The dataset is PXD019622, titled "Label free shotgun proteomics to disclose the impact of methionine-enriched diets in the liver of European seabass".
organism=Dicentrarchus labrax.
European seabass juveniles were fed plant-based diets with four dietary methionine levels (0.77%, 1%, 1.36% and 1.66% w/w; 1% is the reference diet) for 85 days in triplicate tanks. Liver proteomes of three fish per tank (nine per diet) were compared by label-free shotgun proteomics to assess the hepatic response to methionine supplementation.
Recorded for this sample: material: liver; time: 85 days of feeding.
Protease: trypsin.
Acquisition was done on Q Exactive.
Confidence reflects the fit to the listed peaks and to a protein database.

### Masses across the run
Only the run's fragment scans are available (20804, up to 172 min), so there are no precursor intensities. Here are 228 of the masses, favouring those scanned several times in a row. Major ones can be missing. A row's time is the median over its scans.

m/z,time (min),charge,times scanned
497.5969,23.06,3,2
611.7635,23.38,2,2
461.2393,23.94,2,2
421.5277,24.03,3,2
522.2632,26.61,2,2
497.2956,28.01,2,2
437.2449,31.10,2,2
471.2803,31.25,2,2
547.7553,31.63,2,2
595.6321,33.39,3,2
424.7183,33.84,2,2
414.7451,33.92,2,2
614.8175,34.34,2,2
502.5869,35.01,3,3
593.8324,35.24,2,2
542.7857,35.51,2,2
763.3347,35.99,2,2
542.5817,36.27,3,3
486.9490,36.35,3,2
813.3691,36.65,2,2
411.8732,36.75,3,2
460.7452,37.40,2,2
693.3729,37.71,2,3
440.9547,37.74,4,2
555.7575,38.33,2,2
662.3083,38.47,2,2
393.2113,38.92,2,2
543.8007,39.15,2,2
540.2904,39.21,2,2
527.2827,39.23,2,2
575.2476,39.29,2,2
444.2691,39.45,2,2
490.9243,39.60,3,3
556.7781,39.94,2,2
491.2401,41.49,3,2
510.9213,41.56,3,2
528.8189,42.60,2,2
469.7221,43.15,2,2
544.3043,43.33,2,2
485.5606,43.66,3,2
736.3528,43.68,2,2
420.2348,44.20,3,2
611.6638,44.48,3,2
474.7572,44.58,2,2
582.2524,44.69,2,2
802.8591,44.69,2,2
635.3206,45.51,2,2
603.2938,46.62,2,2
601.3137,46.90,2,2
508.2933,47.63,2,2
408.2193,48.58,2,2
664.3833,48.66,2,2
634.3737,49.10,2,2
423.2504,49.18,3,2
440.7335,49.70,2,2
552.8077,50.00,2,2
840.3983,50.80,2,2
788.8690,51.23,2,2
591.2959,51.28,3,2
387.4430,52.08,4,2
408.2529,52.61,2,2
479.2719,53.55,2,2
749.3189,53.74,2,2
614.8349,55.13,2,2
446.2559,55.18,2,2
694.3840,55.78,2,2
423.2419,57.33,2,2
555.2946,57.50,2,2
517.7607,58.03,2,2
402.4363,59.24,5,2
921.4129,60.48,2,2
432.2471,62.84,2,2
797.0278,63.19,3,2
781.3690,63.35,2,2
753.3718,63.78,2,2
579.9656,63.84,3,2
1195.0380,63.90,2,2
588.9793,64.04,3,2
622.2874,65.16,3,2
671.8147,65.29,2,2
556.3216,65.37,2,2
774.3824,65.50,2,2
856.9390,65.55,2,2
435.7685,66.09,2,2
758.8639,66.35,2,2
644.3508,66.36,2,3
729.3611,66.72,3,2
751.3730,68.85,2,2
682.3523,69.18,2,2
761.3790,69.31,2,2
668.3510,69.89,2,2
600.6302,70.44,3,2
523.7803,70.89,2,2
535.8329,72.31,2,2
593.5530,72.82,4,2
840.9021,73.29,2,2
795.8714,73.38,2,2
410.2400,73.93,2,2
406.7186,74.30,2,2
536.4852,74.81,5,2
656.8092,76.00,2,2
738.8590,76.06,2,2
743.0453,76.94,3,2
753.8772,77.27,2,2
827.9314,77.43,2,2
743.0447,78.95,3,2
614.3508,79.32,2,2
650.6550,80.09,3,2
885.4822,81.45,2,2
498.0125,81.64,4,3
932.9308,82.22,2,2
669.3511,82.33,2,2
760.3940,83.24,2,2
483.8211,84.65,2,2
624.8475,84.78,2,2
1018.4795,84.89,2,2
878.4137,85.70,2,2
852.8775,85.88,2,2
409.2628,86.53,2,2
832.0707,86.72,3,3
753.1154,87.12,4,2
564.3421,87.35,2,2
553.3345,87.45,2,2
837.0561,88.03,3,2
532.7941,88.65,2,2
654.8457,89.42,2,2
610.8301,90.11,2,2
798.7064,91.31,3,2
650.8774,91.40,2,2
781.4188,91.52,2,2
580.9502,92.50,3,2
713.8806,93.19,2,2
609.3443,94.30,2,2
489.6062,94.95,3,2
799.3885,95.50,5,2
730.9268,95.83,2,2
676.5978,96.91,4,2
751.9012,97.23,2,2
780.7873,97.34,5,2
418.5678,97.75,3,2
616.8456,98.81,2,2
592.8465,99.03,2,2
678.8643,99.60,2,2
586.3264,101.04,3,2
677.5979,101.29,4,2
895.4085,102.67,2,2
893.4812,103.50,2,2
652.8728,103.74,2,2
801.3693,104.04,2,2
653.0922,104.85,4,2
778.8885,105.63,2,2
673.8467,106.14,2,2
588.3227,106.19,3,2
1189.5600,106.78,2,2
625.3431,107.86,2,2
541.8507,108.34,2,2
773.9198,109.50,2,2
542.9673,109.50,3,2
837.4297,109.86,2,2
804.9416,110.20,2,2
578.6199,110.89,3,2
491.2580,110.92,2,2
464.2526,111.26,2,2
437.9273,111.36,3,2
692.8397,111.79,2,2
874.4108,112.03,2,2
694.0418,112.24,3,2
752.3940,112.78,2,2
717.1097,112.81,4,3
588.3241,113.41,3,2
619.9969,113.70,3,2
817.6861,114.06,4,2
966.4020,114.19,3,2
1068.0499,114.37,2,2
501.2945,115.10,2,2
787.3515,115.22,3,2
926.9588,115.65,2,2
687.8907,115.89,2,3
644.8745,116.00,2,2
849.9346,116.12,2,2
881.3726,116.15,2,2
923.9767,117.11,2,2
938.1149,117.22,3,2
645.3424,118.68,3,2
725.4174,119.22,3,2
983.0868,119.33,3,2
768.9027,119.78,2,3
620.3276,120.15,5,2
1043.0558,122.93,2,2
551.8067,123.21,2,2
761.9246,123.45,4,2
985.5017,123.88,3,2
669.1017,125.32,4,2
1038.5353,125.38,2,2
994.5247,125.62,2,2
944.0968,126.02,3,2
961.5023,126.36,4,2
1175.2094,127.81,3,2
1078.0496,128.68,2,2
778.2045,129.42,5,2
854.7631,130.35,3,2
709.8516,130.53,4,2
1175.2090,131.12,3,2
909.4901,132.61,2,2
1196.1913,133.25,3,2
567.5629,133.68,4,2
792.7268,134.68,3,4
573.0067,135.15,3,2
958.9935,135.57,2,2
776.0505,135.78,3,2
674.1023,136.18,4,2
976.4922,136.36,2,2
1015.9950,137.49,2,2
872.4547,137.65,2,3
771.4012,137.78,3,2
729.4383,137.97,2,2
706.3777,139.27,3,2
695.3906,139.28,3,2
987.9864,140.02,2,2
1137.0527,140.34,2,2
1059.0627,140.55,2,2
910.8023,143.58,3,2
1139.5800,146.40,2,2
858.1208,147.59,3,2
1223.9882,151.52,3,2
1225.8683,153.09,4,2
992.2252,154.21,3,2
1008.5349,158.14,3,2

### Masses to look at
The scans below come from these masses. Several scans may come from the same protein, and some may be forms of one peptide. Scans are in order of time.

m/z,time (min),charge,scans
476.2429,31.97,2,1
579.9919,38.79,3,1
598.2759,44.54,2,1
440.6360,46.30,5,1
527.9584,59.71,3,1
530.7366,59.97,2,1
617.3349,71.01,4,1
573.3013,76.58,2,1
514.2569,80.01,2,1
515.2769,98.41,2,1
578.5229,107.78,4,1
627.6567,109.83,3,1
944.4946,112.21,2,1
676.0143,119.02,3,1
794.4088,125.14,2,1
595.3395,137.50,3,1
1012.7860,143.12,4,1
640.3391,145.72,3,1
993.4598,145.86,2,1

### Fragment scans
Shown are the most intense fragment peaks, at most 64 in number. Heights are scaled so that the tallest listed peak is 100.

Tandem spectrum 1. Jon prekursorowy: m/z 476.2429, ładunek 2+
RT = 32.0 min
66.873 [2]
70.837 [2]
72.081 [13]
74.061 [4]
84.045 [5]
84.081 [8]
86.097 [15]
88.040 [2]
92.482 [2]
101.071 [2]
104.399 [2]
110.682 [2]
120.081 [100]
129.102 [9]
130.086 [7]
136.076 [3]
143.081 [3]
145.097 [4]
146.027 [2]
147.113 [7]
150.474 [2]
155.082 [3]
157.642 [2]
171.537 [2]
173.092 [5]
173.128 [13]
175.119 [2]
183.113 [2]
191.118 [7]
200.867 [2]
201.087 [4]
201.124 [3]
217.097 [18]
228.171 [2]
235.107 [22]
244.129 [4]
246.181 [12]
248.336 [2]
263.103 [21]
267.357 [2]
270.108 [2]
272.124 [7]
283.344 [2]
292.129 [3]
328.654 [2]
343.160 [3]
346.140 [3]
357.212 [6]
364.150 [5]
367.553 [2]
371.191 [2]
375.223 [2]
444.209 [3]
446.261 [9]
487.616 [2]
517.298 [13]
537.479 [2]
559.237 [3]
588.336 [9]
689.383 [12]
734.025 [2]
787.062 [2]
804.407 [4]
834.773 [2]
Ranked matches:
* FDTAAAEVK (0.99)
Identified fragments: imm F at 120.081 | a2 at 235.107 | b2 at 263.103 | imm V at 72.081 | y5 at 517.298 | y2 at 246.181 | y7 at 689.383 | y1-H2O at 129.102 | y6 at 588.336 | y4 at 446.261 | imm K-NH3 at 84.081 | y1 at 147.113 | y1-NH3 at 130.086 | AAE internal at 272.124 | y3-H2O at 357.212 | imm E-H2O at 84.045 | TA internal at 173.092 | b3 at 364.150 | AE internal at 201.087 | TA-CO internal at 145.097 | y8 at 804.407 | imm T at 74.061 | TAA internal at 244.129 | AAAE internal at 343.160 | b3-H2O at 346.140 | AA internal at 143.081 | TA-H2O internal at 155.082 | AAEV internal at 371.191 | y3 at 375.223 | y2-H2O at 228.171 | imm D at 88.040

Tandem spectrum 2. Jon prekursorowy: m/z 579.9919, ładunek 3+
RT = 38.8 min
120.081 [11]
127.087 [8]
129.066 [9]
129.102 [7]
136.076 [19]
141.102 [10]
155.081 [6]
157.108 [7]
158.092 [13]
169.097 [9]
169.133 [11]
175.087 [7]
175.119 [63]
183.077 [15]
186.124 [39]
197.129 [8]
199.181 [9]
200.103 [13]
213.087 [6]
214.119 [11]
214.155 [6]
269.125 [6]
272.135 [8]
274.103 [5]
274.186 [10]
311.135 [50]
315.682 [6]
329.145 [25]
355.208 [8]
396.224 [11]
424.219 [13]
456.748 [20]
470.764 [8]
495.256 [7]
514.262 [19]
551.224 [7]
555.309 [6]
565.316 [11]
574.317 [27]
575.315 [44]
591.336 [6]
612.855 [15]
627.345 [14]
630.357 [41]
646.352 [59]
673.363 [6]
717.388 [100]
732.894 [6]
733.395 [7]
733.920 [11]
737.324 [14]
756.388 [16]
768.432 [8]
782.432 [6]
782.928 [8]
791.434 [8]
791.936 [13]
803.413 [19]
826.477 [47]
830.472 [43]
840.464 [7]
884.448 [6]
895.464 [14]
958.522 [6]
Ranked matches:
* RDLEIERPVPGTTVR (0.99)
Identified fragments: y1 at 175.119 | y8 at 826.477 | y6 at 630.357 | prec-NH3+++ at 574.317 | b7++ at 456.748 | b4 at 514.262 | b6 at 756.388 | y11++ at 612.855 | b5 at 627.345 | b7-NH3 at 895.464 | y1-NH3 at 158.092 | y14++ isotope at 791.936 | y13++ at 733.920 | y2 at 274.186 | y14++ at 791.434 | y14-NH3++ at 782.928 | b2 at 272.135 | y1-H2O at 157.108 | b13++ isotope at 733.395 | y6++ at 315.682 | b13++ at 732.894 | b12-H2O++ at 673.363 | b14++ at 782.432

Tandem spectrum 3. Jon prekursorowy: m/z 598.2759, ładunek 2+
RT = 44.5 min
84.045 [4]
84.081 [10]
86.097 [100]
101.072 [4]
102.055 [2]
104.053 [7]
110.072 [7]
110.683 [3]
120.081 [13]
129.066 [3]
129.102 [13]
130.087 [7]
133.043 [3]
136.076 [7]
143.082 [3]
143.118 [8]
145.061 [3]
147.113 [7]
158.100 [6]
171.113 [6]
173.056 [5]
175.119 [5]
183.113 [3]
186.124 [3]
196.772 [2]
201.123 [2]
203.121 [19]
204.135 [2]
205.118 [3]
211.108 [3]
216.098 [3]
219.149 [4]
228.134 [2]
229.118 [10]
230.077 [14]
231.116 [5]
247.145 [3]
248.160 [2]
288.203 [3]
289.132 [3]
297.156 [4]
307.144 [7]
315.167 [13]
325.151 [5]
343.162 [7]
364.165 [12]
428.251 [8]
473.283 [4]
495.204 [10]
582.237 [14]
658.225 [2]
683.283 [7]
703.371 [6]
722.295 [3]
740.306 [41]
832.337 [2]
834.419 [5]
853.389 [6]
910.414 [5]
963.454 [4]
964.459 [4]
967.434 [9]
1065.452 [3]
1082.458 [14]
Ranked matches: no peptide assigned

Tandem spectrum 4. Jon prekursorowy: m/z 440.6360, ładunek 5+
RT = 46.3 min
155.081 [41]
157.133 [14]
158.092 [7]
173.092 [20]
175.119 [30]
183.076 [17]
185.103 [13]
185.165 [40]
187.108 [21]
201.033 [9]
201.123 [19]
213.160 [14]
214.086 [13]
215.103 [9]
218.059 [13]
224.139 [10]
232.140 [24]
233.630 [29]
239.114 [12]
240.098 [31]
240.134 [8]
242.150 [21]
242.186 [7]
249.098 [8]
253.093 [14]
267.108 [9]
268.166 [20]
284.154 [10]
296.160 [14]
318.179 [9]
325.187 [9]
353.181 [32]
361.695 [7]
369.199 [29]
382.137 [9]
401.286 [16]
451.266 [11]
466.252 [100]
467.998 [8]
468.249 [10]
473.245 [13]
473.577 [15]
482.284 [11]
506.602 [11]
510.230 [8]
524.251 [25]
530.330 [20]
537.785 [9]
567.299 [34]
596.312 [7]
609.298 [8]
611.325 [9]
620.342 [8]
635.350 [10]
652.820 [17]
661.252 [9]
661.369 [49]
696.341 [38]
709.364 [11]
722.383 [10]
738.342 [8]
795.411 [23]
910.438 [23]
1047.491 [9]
Ranked matches:
* EAIQQLVIKEHDVETPHGR (0.99)
Identified fragments: y4 at 466.252 | LV-CO internal at 185.165 | y6 at 696.341 | y5 at 567.299 | y1 at 175.119 | y3 at 369.199 | y4++ at 233.630 | y9++ at 524.251 | y2 at 232.140 | y7 at 795.411 | y8 at 910.438 | IQ internal at 242.150 | DV-CO internal at 187.108 | a2 at 173.092 | y11++ at 652.820 | b2-H2O at 183.076 | y12+++ isotope at 473.577 | HD internal at 253.093 | LV internal at 213.160 | b3-H2O at 296.160 | y3++ at 185.103 | y12+++ at 473.245 | EH-CO internal at 239.114 | y12++ at 709.364 | y5++ at 284.154 | EH internal at 267.108 | EHD internal at 382.137 | y9 at 1047.491 | DV internal at 215.103 | EH-H2O internal at 249.098 | KEHD internal at 510.230 | IK internal at 242.186 | y1-NH3 at 158.092

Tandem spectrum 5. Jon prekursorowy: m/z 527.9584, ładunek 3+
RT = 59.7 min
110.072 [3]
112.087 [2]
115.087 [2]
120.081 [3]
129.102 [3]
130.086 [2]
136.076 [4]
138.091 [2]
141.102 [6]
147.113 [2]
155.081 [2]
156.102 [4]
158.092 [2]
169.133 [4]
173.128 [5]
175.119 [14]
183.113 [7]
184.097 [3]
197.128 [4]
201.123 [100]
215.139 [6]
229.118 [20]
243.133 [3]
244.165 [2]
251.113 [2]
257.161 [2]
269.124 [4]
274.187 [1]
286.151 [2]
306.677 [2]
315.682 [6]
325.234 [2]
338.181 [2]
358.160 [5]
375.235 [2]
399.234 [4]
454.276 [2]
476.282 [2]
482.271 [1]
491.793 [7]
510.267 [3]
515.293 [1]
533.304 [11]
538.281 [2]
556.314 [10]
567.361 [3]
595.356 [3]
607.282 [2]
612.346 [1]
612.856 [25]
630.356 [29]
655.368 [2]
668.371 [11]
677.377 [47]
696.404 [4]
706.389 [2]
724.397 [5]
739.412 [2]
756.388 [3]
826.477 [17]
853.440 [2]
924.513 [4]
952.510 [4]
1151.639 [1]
Compared with scan 2, the neutral mass is about 156.10 Da lighter. The peaks in common include scan 2's y1, y2, y6, y6++, y8 and y11++. Moved by the same mass: scan 2's b4 to 358.160 (b3 here).
Ranked matches:
* DLEIERPVPGTTVR (0.99)
Identified fragments: a2 at 201.123 | y12++ at 677.377 | y6 at 630.356 | y11++ at 612.856 | b2 at 229.118 | y8 at 826.477 | y1 at 175.119 | y12-H2O++ at 668.371 | y5 at 533.304 | y10++ at 556.314 | y9++ at 491.793 | y6++ at 315.682 | LE-CO internal at 215.139 | b3 at 358.160 | a8 at 924.513 | PV-CO internal at 169.133 | PV internal at 197.128 | IER internal at 399.234 | b8 at 952.510 | b6 at 756.388 | LE internal at 243.133 | y4 at 476.282 | ER internal at 286.151 | y1-NH3 at 158.092 | imm R-NH3 at 112.087 | y6-H2O++ at 306.677 | y2-NH3 at 257.161 | y3 at 375.235 | PG internal at 155.081 | b7 at 853.440 | ERPV internal at 482.271 | y6-H2O at 612.346 | y5-H2O at 515.293 | y2 at 274.187

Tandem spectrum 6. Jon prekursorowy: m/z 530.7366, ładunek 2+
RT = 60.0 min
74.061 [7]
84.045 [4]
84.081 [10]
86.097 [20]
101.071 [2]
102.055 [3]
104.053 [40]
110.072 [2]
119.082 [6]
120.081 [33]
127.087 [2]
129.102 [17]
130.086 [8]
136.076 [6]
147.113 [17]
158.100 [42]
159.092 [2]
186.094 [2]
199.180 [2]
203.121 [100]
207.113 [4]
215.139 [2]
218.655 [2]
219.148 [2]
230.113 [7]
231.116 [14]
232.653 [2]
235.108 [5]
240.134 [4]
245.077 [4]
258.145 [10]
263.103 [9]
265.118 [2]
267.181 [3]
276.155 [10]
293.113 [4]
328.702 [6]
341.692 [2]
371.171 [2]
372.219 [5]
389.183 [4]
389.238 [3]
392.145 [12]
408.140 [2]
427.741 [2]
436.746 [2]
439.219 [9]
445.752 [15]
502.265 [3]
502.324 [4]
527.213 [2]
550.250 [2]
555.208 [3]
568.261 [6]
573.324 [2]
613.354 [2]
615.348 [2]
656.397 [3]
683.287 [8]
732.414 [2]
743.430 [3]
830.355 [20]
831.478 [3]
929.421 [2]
Ranked matches:
* MVFDEYEK (0.99)
Identified fragments: a2 at 203.121 | imm M at 104.053 | imm F at 120.081 | y6 at 830.355 | y1 at 147.113 | y1-H2O at 129.102 | b2 at 231.116 | FDE internal at 392.145 | imm K-NH3 at 84.081 | y2 at 276.155 | y2-H2O at 258.145 | y3 at 439.219 | FD internal at 263.103 | y5 at 683.287 | y1-NH3 at 130.086 | imm Y at 136.076 | y4 at 568.261 | FD-CO internal at 235.108 | EY internal at 293.113 | DE internal at 245.077 | imm E-H2O at 84.045 | imm E at 102.055 | FDEY internal at 555.208 | EY-CO internal at 265.118 | DEY internal at 408.140 | y7 at 929.421 | y4-H2O at 550.250

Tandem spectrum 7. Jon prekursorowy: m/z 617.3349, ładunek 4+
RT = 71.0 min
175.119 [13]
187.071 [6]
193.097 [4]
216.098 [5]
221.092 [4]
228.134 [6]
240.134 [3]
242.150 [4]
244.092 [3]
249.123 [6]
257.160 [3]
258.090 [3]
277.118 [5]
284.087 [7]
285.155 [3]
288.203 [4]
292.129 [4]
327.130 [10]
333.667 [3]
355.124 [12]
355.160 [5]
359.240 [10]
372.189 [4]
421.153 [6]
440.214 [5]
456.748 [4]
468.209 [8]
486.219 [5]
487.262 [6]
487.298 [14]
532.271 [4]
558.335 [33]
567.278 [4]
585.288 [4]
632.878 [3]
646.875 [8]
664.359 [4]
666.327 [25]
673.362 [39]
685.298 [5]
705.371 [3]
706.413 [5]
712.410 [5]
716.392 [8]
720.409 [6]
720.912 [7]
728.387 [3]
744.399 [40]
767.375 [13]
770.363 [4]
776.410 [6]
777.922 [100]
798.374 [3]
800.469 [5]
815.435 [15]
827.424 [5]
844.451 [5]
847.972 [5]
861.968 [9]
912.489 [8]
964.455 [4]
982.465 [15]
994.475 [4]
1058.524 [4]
Ranked matches:
* VQLRPTVRPASSFDPAADAQALR (0.99)
Identified fragments: b14++ at 777.922 | y7 at 744.399 | y6 at 673.362 | y5 at 558.335 | y8 at 815.435 | y4 at 487.298 | y1 at 175.119 | y3 at 359.240 | b16++ at 861.968 | b12++ at 646.875 | y9 at 912.489 | b13++ isotope at 720.912 | b13++ at 720.409 | b2 at 228.134 | AD internal at 187.071 | DPAA internal at 355.160 | y9++ at 456.748 | y2 at 288.203 | QL internal at 242.150 | PAA internal at 240.134

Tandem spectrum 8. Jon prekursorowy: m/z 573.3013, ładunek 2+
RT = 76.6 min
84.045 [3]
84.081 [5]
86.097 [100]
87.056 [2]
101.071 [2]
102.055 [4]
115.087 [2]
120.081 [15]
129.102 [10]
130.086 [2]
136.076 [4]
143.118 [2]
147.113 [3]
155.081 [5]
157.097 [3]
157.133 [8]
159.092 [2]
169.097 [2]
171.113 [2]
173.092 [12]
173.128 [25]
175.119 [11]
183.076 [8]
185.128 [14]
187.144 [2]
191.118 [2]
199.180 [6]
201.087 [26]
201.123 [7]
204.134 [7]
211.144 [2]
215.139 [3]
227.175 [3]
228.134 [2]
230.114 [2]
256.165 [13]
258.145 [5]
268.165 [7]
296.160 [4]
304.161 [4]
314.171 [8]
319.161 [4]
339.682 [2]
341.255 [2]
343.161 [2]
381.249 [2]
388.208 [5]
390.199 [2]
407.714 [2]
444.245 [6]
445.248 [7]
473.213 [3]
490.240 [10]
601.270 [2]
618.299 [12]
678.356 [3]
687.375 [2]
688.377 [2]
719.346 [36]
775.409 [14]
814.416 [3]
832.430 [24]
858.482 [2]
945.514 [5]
Ranked matches:
* EAILTQWER (0.99)
Identified fragments: imm L/I at 86.097 | y5 at 719.346 | b2 at 201.087 | y6 at 832.430 | AI internal at 185.128 | y4 at 618.299 | a2 at 173.092 | y1 at 175.119 | y3 at 490.240 | b2-H2O at 183.076 | AI-CO internal at 157.133 | b3 at 314.171 | IL-CO internal at 199.180 | y7 at 945.514 | b3-H2O at 296.160 | a1 at 102.055 | y2 at 304.161 | imm E-H2O at 84.045 | LT internal at 215.139 | y3-NH3 at 473.213 | IL internal at 227.175 | y6-H2O at 814.416 | imm Q at 101.071 | TQ internal at 230.114 | y4-NH3 at 601.270 | LT-CO internal at 187.144 | y6-H2O++ at 407.714 | imm W at 159.092

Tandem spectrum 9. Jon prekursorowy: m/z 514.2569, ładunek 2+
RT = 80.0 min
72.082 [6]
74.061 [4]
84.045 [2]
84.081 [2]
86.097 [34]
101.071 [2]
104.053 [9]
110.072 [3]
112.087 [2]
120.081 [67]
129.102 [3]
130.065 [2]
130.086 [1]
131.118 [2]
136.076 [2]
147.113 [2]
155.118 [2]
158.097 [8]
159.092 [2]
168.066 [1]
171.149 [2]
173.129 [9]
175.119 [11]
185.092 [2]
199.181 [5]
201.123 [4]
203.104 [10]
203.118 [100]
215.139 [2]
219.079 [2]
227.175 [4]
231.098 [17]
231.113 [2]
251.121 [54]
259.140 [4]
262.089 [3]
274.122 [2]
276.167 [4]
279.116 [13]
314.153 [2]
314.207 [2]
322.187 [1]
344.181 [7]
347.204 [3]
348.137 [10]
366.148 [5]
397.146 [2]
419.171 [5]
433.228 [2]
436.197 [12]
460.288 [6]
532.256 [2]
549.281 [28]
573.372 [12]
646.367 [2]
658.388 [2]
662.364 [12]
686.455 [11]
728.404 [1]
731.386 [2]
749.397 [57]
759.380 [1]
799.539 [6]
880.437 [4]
Ranked matches:
* FMSILC(+57.02)TR (0.99)
Identified fragments: imm F at 120.081 | y6 at 749.397 | a2 at 251.121 | imm L/I at 86.097 | y4 at 549.281 | b2 at 279.116 | y3 at 436.197 | y5 at 662.364 | y1 at 175.119 | b3-H2O at 348.137 | SI-CO internal at 173.129 | imm M at 104.053 | IL-CO internal at 199.181 | b3 at 366.148 | y3-NH3 at 419.171 | y7 at 880.437 | IL internal at 227.175 | imm T at 74.061 | y2 at 276.167 | SI internal at 201.123 | y2-NH3 at 259.140 | MS internal at 219.079 | SIL internal at 314.207 | y6-H2O at 731.386 | LC(+57.02) internal at 274.122 | y4-NH3 at 532.256 | imm R-NH3 at 112.087

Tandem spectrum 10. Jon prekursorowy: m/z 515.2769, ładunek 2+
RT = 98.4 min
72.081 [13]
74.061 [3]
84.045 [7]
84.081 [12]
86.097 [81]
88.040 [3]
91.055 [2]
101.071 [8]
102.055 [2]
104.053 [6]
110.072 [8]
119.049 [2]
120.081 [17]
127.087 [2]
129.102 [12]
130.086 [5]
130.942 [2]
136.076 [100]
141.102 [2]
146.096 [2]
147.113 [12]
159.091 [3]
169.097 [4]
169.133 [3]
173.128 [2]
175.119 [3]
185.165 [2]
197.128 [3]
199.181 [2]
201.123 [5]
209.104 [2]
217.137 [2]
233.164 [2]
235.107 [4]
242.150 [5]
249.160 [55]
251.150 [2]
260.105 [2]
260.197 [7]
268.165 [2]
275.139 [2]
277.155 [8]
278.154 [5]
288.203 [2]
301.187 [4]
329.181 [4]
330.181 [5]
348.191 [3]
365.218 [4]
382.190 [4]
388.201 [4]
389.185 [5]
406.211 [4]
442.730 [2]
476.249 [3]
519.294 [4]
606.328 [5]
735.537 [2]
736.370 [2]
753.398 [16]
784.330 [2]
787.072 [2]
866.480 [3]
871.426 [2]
Ranked matches:
* YLFSLQMK (0.99)
Identified fragments: imm Y at 136.076 | imm L/I at 86.097 | a2 at 249.160 | imm F at 120.081 | y6 at 753.398 | y1 at 147.113 | y1-H2O at 129.102 | imm K-NH3 at 84.081 | b2 at 277.155 | imm Q at 101.071 | imm Q-NH3 at 84.045 | imm M at 104.053 | y2 at 278.154 | y3-NH3 at 389.185 | y5 at 606.328 | SL internal at 201.123 | y1-NH3 at 130.086 | LFS-H2O internal at 330.181 | LQ internal at 242.150 | SLQ internal at 329.181 | y3-H2O at 388.201 | FS internal at 235.107 | y3 at 406.211 | y4 at 519.294 | FSLQ internal at 476.249 | y7 at 866.480 | LFS internal at 348.191 | SL-CO internal at 173.128 | QM internal at 260.105 | y6-NH3 at 736.370

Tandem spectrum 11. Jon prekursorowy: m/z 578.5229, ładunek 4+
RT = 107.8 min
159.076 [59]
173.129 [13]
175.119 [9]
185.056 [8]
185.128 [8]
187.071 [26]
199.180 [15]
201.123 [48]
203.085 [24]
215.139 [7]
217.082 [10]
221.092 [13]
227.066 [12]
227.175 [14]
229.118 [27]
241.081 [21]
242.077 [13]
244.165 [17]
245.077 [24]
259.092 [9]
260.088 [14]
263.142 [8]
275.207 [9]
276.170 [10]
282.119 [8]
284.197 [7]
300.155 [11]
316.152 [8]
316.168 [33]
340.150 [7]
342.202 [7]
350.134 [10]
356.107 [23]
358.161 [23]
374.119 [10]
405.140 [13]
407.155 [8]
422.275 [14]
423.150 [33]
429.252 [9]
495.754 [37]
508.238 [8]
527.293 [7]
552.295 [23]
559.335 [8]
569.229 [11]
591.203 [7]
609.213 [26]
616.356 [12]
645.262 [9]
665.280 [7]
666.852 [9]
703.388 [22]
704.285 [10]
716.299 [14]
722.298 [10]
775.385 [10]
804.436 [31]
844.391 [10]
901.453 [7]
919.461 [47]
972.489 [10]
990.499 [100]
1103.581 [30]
Ranked matches:
* DAYGSDIEEDIIADTSGHFKK (0.99)
Identified fragments: y9 at 990.499 | a2 at 159.076 | DI-CO internal at 201.123 | y8 at 919.461 | y9++ at 495.754 | YGSD internal at 423.150 | y7 at 804.436 | y10 at 1103.581 | DI internal at 229.118 | b2 at 187.071 | b6 at 609.213 | ED internal at 245.077 | EED-H2O internal at 356.107 | y10++ at 552.295 | DIE internal at 358.161 | y6 at 703.388 | EE-H2O internal at 241.081 | II-CO internal at 199.180 | II internal at 227.175 | y3 at 422.275 | GSD internal at 260.088 | GSD-H2O internal at 242.077 | YG internal at 221.092 | y5 at 616.356 | ED-H2O internal at 227.066 | IAD internal at 300.155 | b3 at 350.134 | y9-H2O at 972.489 | DT internal at 217.082 | b7 at 722.298 | b7-H2O at 704.285 | FK internal at 276.170 | EED internal at 374.119 | y2 at 275.207 | EE internal at 259.092 | b4 at 407.155 | SDI internal at 316.152 | SGH internal at 282.119 | y4 at 559.335 | IA internal at 185.128 | y8-H2O at 901.453 | b6-H2O at 591.203 | DIE-H2O internal at 340.150 | DII internal at 342.202

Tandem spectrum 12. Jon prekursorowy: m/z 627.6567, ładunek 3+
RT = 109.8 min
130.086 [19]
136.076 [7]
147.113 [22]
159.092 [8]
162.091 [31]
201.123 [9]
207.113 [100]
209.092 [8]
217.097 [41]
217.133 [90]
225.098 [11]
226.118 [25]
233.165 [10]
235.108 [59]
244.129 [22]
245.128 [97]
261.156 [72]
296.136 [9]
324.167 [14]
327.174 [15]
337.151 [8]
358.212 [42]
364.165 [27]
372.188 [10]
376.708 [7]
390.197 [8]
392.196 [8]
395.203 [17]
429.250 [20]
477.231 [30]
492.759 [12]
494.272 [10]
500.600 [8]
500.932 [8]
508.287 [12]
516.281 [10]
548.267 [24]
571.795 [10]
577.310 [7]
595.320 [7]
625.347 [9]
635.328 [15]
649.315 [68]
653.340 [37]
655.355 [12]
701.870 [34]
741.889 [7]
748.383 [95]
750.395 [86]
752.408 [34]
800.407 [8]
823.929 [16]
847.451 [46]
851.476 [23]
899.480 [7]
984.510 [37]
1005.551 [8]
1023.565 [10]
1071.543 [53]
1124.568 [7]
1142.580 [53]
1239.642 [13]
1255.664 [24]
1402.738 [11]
Ranked matches:
* FSFPFLASHVVTASENK (0.99)
Identified fragments: a2 at 207.113 | FP internal at 245.128 | y7 at 748.383 | FP-CO internal at 217.133 | y14++ at 750.395 | y2 at 261.156 | y6 at 649.315 | b2 at 235.108 | y10 at 1071.543 | y11 at 1142.580 | y8 at 847.451 | PFL internal at 358.212 | b2-H2O at 217.097 | PFLASH internal at 653.340 | y9 at 984.510 | y13++ at 701.870 | y4 at 477.231 | b3-H2O at 364.165 | y12 at 1255.664 | y5 at 548.267 | y1 at 147.113 | y2-NH3 at 244.129 | PFLA internal at 429.250 | y1-NH3 at 130.086 | ASHV internal at 395.203 | y15++ at 823.929 | SHV internal at 324.167 | y9++ at 492.759 | SH internal at 225.098 | y13 at 1402.738 | PFLAS internal at 516.281 | y3-H2O at 372.188 | y11++ at 571.795 | ASH internal at 296.136 | VT internal at 201.123 | FPF internal at 392.196 | y14+++ isotope at 500.932 | y3 at 390.197 | y14+++ at 500.600 | y14-NH3++ at 741.889 | y11-H2O at 1124.568

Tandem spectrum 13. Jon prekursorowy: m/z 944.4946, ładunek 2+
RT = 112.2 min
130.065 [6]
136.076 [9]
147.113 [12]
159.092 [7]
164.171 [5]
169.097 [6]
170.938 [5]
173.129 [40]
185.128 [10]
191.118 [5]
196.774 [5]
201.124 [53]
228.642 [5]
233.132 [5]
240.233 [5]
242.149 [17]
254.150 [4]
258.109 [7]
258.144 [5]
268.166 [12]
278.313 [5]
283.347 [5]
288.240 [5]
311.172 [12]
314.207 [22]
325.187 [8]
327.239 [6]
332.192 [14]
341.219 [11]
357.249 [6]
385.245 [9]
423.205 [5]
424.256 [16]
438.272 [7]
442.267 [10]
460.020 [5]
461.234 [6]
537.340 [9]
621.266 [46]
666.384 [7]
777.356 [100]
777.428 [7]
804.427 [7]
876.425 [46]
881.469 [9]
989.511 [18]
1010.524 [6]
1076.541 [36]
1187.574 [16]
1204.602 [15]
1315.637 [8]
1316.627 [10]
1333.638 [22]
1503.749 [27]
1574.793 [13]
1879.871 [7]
Ranked matches:
* TVIAGLEQSLVGVC(+57.02)EGQK (0.99)
Identified fragments: y7 at 777.356 | b2 at 201.124 | y5 at 621.266 | y8 at 876.425 | a2 at 173.129 | y10 at 1076.541 | y14 at 1503.749 | b3 at 314.207 | y12 at 1333.638 | y9 at 989.511 | IAG internal at 242.149 | b5-H2O at 424.256 | y11-NH3 at 1187.574 | y11 at 1204.602 | y3 at 332.192 | y15 at 1574.793 | y1 at 147.113 | VIAG internal at 341.219 | y12-NH3 at 1316.627 | b5 at 442.267 | IA internal at 185.128 | b6-H2O at 537.340 | b9-H2O at 881.469 | b4 at 385.245 | y12-H2O at 1315.637 | EQ internal at 258.109 | b7-H2O at 666.384 | a4 at 357.249 | y4 at 461.234 | y2-NH3 at 258.144

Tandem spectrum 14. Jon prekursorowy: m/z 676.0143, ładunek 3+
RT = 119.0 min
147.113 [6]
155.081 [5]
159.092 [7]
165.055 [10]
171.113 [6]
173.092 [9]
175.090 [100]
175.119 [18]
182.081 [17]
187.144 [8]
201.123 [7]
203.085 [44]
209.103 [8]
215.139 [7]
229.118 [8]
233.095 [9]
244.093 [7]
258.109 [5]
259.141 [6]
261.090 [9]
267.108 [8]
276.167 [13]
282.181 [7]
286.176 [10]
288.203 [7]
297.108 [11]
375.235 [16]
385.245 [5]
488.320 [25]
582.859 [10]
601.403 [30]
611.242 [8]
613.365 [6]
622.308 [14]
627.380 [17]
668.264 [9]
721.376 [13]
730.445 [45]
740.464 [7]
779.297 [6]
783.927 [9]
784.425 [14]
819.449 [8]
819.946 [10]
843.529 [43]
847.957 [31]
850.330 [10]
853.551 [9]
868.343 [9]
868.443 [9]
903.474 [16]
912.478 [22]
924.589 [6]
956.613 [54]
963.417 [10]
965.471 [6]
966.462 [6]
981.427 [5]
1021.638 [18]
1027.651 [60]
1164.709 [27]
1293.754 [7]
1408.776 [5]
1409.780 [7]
Ranked matches:
* AMEGAGTDEHALIEILVTR (0.99)
Identified fragments: a2 at 175.090 | y9 at 1027.651 | y8 at 956.613 | y6 at 730.445 | b2 at 203.085 | y7 at 843.529 | y16++ at 847.957 | y5 at 601.403 | y10 at 1164.709 | y4 at 488.320 | y17++ at 912.478 | y1 at 175.119 | y17-H2O++ at 903.474 | y3 at 375.235 | y14++ isotope at 784.425 | y2 at 276.167 | y10++ at 582.859 | y15++ isotope at 819.946 | y14++ at 783.927 | ME-CO internal at 233.095 | ME internal at 261.090 | EH internal at 267.108 | y15++ at 819.449 | HA internal at 209.103 | VT internal at 201.123 | y11 at 1293.754 | y12 isotope at 1409.780 | y2-NH3 at 259.141 | EGA internal at 258.109 | y12 at 1408.776

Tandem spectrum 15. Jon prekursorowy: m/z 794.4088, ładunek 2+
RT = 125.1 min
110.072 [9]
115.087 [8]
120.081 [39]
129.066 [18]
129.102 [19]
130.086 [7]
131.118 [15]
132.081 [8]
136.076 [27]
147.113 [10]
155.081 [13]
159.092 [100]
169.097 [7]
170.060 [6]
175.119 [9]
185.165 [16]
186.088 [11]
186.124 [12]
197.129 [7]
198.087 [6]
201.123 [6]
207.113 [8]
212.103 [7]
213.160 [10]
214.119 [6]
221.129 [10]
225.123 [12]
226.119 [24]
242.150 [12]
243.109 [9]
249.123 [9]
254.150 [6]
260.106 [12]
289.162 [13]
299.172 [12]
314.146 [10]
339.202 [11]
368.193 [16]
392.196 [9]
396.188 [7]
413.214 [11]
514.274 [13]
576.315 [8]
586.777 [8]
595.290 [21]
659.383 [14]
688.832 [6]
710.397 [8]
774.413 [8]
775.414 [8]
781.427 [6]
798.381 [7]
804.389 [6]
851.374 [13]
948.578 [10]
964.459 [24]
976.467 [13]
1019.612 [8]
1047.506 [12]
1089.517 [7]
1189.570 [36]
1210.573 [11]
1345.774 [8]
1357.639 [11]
Ranked matches:
* VLWPQLC(+57.02)DAINMK (0.99)
Identified fragments: imm W at 159.092 | y10 at 1189.570 | y8 at 964.459 | y10++ at 595.290 | y1-H2O at 129.102 | a2 at 185.165 | y7 at 851.374 | AIN internal at 299.172 | PQL internal at 339.202 | y11-H2O at 1357.639 | b2 at 213.160 | y1 at 147.113 | y3 at 392.196 | y10-NH3++ at 586.777 | y5 at 576.315 | y1-NH3 at 130.086
Probable co-eluting peptide: AGANVMQTFTFYASDDKLENR, charge 3, m/z 793.37; its peaks: b2 at 129.066 | y1 at 175.119 | y2 at 289.162 | b4 at 314.146 | b5 at 413.214 | y5 at 659.383 | y6 at 774.413 | y8 at 976.467 | y9 at 1047.506 | y10 at 1210.573

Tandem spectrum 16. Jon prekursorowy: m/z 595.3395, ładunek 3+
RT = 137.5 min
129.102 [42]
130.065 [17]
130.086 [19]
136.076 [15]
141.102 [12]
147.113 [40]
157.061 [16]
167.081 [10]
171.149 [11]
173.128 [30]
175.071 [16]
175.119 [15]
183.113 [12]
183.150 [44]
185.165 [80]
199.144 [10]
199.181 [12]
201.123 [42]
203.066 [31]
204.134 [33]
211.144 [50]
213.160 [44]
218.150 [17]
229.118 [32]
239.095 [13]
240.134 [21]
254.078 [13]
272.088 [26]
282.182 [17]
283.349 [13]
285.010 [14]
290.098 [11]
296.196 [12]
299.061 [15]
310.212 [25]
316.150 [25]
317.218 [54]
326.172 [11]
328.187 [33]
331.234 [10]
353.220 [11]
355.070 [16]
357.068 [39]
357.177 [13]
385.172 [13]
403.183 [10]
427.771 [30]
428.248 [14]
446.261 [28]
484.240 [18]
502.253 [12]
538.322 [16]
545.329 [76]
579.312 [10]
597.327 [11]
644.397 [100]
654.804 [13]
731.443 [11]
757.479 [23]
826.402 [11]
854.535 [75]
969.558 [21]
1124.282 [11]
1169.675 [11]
Ranked matches:
* VIDSSLSLDPLVVELGK (0.99)
Identified fragments: y6 at 644.397 | a2 at 185.165 | y5 at 545.329 | y8 at 854.535 | y3 at 317.218 | PL internal at 211.144 | PL-CO internal at 183.150 | b2 at 213.160 | y1-H2O at 129.102 | SL internal at 201.123 | y1 at 147.113 | b3 at 328.187 | y2 at 204.134 | ID internal at 229.118 | DS internal at 203.066 | SL-CO internal at 173.128 | y8++ at 427.771 | y4 at 446.261 | DSS-H2O internal at 272.088 | IDS internal at 316.150 | PLV internal at 310.212 | y7 at 757.479 | y9 at 969.558 | y1-NH3 at 130.086 | b5-H2O at 484.240 | SS-H2O internal at 157.061 | PLVVE internal at 538.322 | SS internal at 175.071 | y4-H2O at 428.248 | SL-H2O internal at 183.113 | b5 at 502.253 | y11 at 1169.675 | LDP internal at 326.172 | VV-CO internal at 171.149 | DSS internal at 290.098 | b6-H2O at 597.327 | IDSS internal at 403.183 | VV internal at 199.144

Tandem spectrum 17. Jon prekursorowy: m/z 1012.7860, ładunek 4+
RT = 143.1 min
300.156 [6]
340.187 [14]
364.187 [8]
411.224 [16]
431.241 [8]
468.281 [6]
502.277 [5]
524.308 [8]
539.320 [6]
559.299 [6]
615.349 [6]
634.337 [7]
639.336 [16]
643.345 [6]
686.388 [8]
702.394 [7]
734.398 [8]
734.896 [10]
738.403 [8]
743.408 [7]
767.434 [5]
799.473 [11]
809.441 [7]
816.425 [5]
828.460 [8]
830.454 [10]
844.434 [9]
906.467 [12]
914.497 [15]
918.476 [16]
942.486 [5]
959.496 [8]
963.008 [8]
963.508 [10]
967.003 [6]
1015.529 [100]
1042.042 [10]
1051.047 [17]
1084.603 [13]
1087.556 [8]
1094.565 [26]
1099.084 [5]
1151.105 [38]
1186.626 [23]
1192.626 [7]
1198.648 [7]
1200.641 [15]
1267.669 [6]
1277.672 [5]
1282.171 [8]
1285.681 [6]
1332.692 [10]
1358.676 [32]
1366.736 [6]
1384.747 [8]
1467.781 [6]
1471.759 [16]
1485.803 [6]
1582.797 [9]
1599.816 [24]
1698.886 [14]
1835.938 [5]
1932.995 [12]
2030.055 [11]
Ranked matches:
* FKPLEAIDVANSVTYVLSAPPHVQIGDVQMRPVEQLS (0.99)
Identified fragments: y18++ at 1015.529 | y21++ at 1151.105 | y12 at 1358.676 | y20++ at 1094.565 | y14 at 1599.816 | y10 at 1186.626 | y19++ at 1051.047 | PLEAID internal at 639.336 | y16++ at 918.476 | y13 at 1471.759 | PLEA internal at 411.224 | b8 at 914.497 | y22++ at 1200.641 | y15 at 1698.886 | PLE internal at 340.187 | b10 at 1084.603 | y17 at 1932.995 | b7 at 799.473 | y18 at 2030.055 | y19-H2O++ at 1042.042 | b14-H2O++ isotope at 734.896 | y24++ at 1332.692 | y14-NH3 at 1582.797 | y23++ at 1282.171 | y9 at 1087.556 | b13 at 1384.747 | VTY internal at 364.187 | y7 at 828.460 | PLEAI internal at 524.308 | PPHV internal at 431.241 | b14-H2O++ at 734.398 | b6 at 686.388 | y8 at 959.496 | b11 at 1198.648 | b14++ at 743.408 | b12-H2O++ at 634.337 | b12-H2O at 1267.669 | b14-H2O at 1467.781 | PPHVQ internal at 559.299 | b12 at 1285.681 | b12++ at 643.345 | y17++ at 967.003 | b5 at 615.349 | b13-H2O at 1366.736 | b14 at 1485.803 | AID internal at 300.156 | KPLE internal at 468.281 | b15-NH3++ at 816.425 | y16 at 1835.938

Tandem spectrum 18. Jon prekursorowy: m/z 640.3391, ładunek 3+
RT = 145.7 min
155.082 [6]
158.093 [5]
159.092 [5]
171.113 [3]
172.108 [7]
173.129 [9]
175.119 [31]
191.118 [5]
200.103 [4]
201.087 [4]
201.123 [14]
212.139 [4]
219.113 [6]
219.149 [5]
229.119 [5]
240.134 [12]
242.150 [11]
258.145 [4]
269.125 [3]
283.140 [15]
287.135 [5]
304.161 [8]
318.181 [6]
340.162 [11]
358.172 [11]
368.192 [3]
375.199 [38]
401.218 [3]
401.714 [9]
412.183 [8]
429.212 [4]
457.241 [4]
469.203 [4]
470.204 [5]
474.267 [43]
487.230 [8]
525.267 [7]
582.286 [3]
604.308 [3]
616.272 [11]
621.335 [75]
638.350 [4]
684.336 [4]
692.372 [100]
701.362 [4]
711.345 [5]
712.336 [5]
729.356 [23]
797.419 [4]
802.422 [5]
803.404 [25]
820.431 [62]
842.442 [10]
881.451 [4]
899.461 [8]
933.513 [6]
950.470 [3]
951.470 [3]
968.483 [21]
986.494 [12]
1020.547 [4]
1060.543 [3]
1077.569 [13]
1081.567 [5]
Ranked matches:
* FGPGQELLGSLQAFVAER (0.99)
Identified fragments: y6 at 692.372 | y5 at 621.335 | y7 at 820.431 | y4 at 474.267 | y3 at 375.199 | y1 at 175.119 | y7-NH3 at 803.404 | b7 at 729.356 | b10-H2O at 968.483 | PGQ internal at 283.140 | SL internal at 201.123 | y10 at 1077.569 | b10 at 986.494 | LGS-H2O internal at 240.134 | b6 at 616.272 | GPGQ internal at 340.162 | LQ internal at 242.150 | y3-NH3 at 358.172 | b8 at 842.442 | y7-H2O++ at 401.714 | SL-CO internal at 173.129 | b5 at 487.230 | PGQE internal at 412.183 | y2 at 304.161 | b9 at 899.461 | QA-CO internal at 172.108 | PGQEL internal at 525.267 | y8 at 933.513 | GP internal at 155.082 | AFV internal at 318.181 | AF internal at 219.113 | b7-H2O at 711.345 | b7-NH3 at 712.336 | b5-NH3 at 470.204 | AF-CO internal at 191.118 | y2-NH3 at 287.135 | b11-H2O at 1081.567 | y7-H2O at 802.422 | y1-NH3 at 158.093 | y4-NH3 at 457.241 | AE internal at 201.087 | b9-H2O at 881.451 | LGS internal at 258.145 | a7 at 701.362 | QA internal at 200.103 | y9 at 1020.547 | PGQELL internal at 638.350 | y10-NH3 at 1060.543 | LG internal at 171.113 | y5-NH3 at 604.308

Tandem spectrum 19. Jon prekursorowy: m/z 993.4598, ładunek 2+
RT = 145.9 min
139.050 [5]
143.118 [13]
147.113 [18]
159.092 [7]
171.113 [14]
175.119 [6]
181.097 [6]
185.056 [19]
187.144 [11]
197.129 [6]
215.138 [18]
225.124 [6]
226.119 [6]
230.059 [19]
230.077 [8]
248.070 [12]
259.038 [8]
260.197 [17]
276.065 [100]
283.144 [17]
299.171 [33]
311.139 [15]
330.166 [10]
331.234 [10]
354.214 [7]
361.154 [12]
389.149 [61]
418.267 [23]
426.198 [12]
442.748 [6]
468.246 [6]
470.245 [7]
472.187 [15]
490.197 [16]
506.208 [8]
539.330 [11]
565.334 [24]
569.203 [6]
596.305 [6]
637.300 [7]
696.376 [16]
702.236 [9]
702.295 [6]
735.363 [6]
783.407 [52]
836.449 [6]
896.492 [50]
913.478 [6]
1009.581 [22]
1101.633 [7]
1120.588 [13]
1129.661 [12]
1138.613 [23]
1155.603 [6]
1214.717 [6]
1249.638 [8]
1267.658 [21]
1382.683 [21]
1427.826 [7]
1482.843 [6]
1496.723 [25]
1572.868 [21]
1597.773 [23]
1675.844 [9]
Ranked matches:
* C(+57.02)DLSNEEEILSMFSAIK (0.99)
Identified fragments: b2 at 276.065 | b3 at 389.149 | y7 at 783.407 | y8 at 896.492 | y5 at 565.334 | y14 at 1597.773 | y4 at 418.267 | y10 at 1138.613 | y9 at 1009.581 | y11 at 1267.658 | y1 at 147.113 | y2 at 260.197 | y6 at 696.376 | a2 at 248.070 | a3 at 361.154 | y3 at 331.234 | b6-NH3 at 702.236 | y11-H2O at 1249.638

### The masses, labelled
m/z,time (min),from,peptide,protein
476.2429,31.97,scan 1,FDTAAAEVK,Acyl-CoA-binding protein (A0A8P4KDN7)
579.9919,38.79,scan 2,RDLEIERPVPGTTVR,ndrg1a
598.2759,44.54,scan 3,no label,-
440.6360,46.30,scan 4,EAIQQLVIKEHDVETPHGR,ndrg1a
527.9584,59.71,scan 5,DLEIERPVPGTTVR,ndrg1a
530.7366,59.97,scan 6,MVFDEYEK,anxa6
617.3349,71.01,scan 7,VQLRPTVRPASSFDPAADAQALR,anxa6
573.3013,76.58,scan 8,EAILTQWER,Flavin-containing monooxygenase (A0A8C4GFU2) (or a close relative)
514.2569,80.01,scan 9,FMSILC(+57.02)TR,anxa6
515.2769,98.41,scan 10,YLFSLQMK,"FERM, ARHGEF and pleckstrin domain-containing protein 2 (A0A8C4I9Y5)"
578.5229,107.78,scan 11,DAYGSDIEEDIIADTSGHFKK,anxa6
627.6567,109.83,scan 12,FSFPFLASHVVTASENK,Flavin-containing monooxygenase (A0A8C4GFU2)
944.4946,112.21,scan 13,TVIAGLEQSLVGVC(+57.02)EGQK,fkbp11
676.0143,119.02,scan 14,AMEGAGTDEHALIEILVTR,anxa6
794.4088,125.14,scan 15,VLWPQLC(+57.02)DAINMK,Signal transducer and activator of transcription (A0A8P4GV56)
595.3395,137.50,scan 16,VIDSSLSLDPLVVELGK,fkbp11
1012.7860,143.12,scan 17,FKPLEAIDVANSVTYVLSAPPHVQIGDVQMRPVEQLS,Dehydrogenase/reductase SDR family member 11 (A0A8C4IE19)
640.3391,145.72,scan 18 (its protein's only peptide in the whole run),FGPGQELLGSLQAFVAER,PPC domain-containing protein (A0A8C4FAV6) (rests on one peptide)
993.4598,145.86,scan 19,C(+57.02)DLSNEEEILSMFSAIK,a variant or close relative of Dehydrogenase/reductase SDR family member 11 (A0A8C4IE19)

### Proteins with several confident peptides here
- Scans 2, 4 and 5: 3 peptides of N-myc downstream regulated 1a (ndrg1a, A0A8C4I191). These scans cover residues 129-147 and 339-353 of its 504 residues.
- Scans 6, 7, 9, 11 and 14: 5 peptides of Annexin (anxa6, A0A8C4HR28). These scans cover residues 136-156, 213-220, 351-373, 447-465 and 541-548 of its 691 residues.
- Scans 8 and 12: 2 peptides of Flavin-containing monooxygenase (A0A8C4GFU2). These scans cover residues 341-357 and 494-502 of its 556 residues. 1 of the peptides could also come from a close relative.
- Scans 13 and 16: 2 peptides of peptidylprolyl isomerase (fkbp11, A0A8P4GKI8). These scans cover residues 71-87 and 89-106 of its 196 residues.
- Scans 17 and 19: 2 peptides of Dehydrogenase/reductase SDR family member 11 (LOC127362485, A0A8C4IE19) or of its close relatives.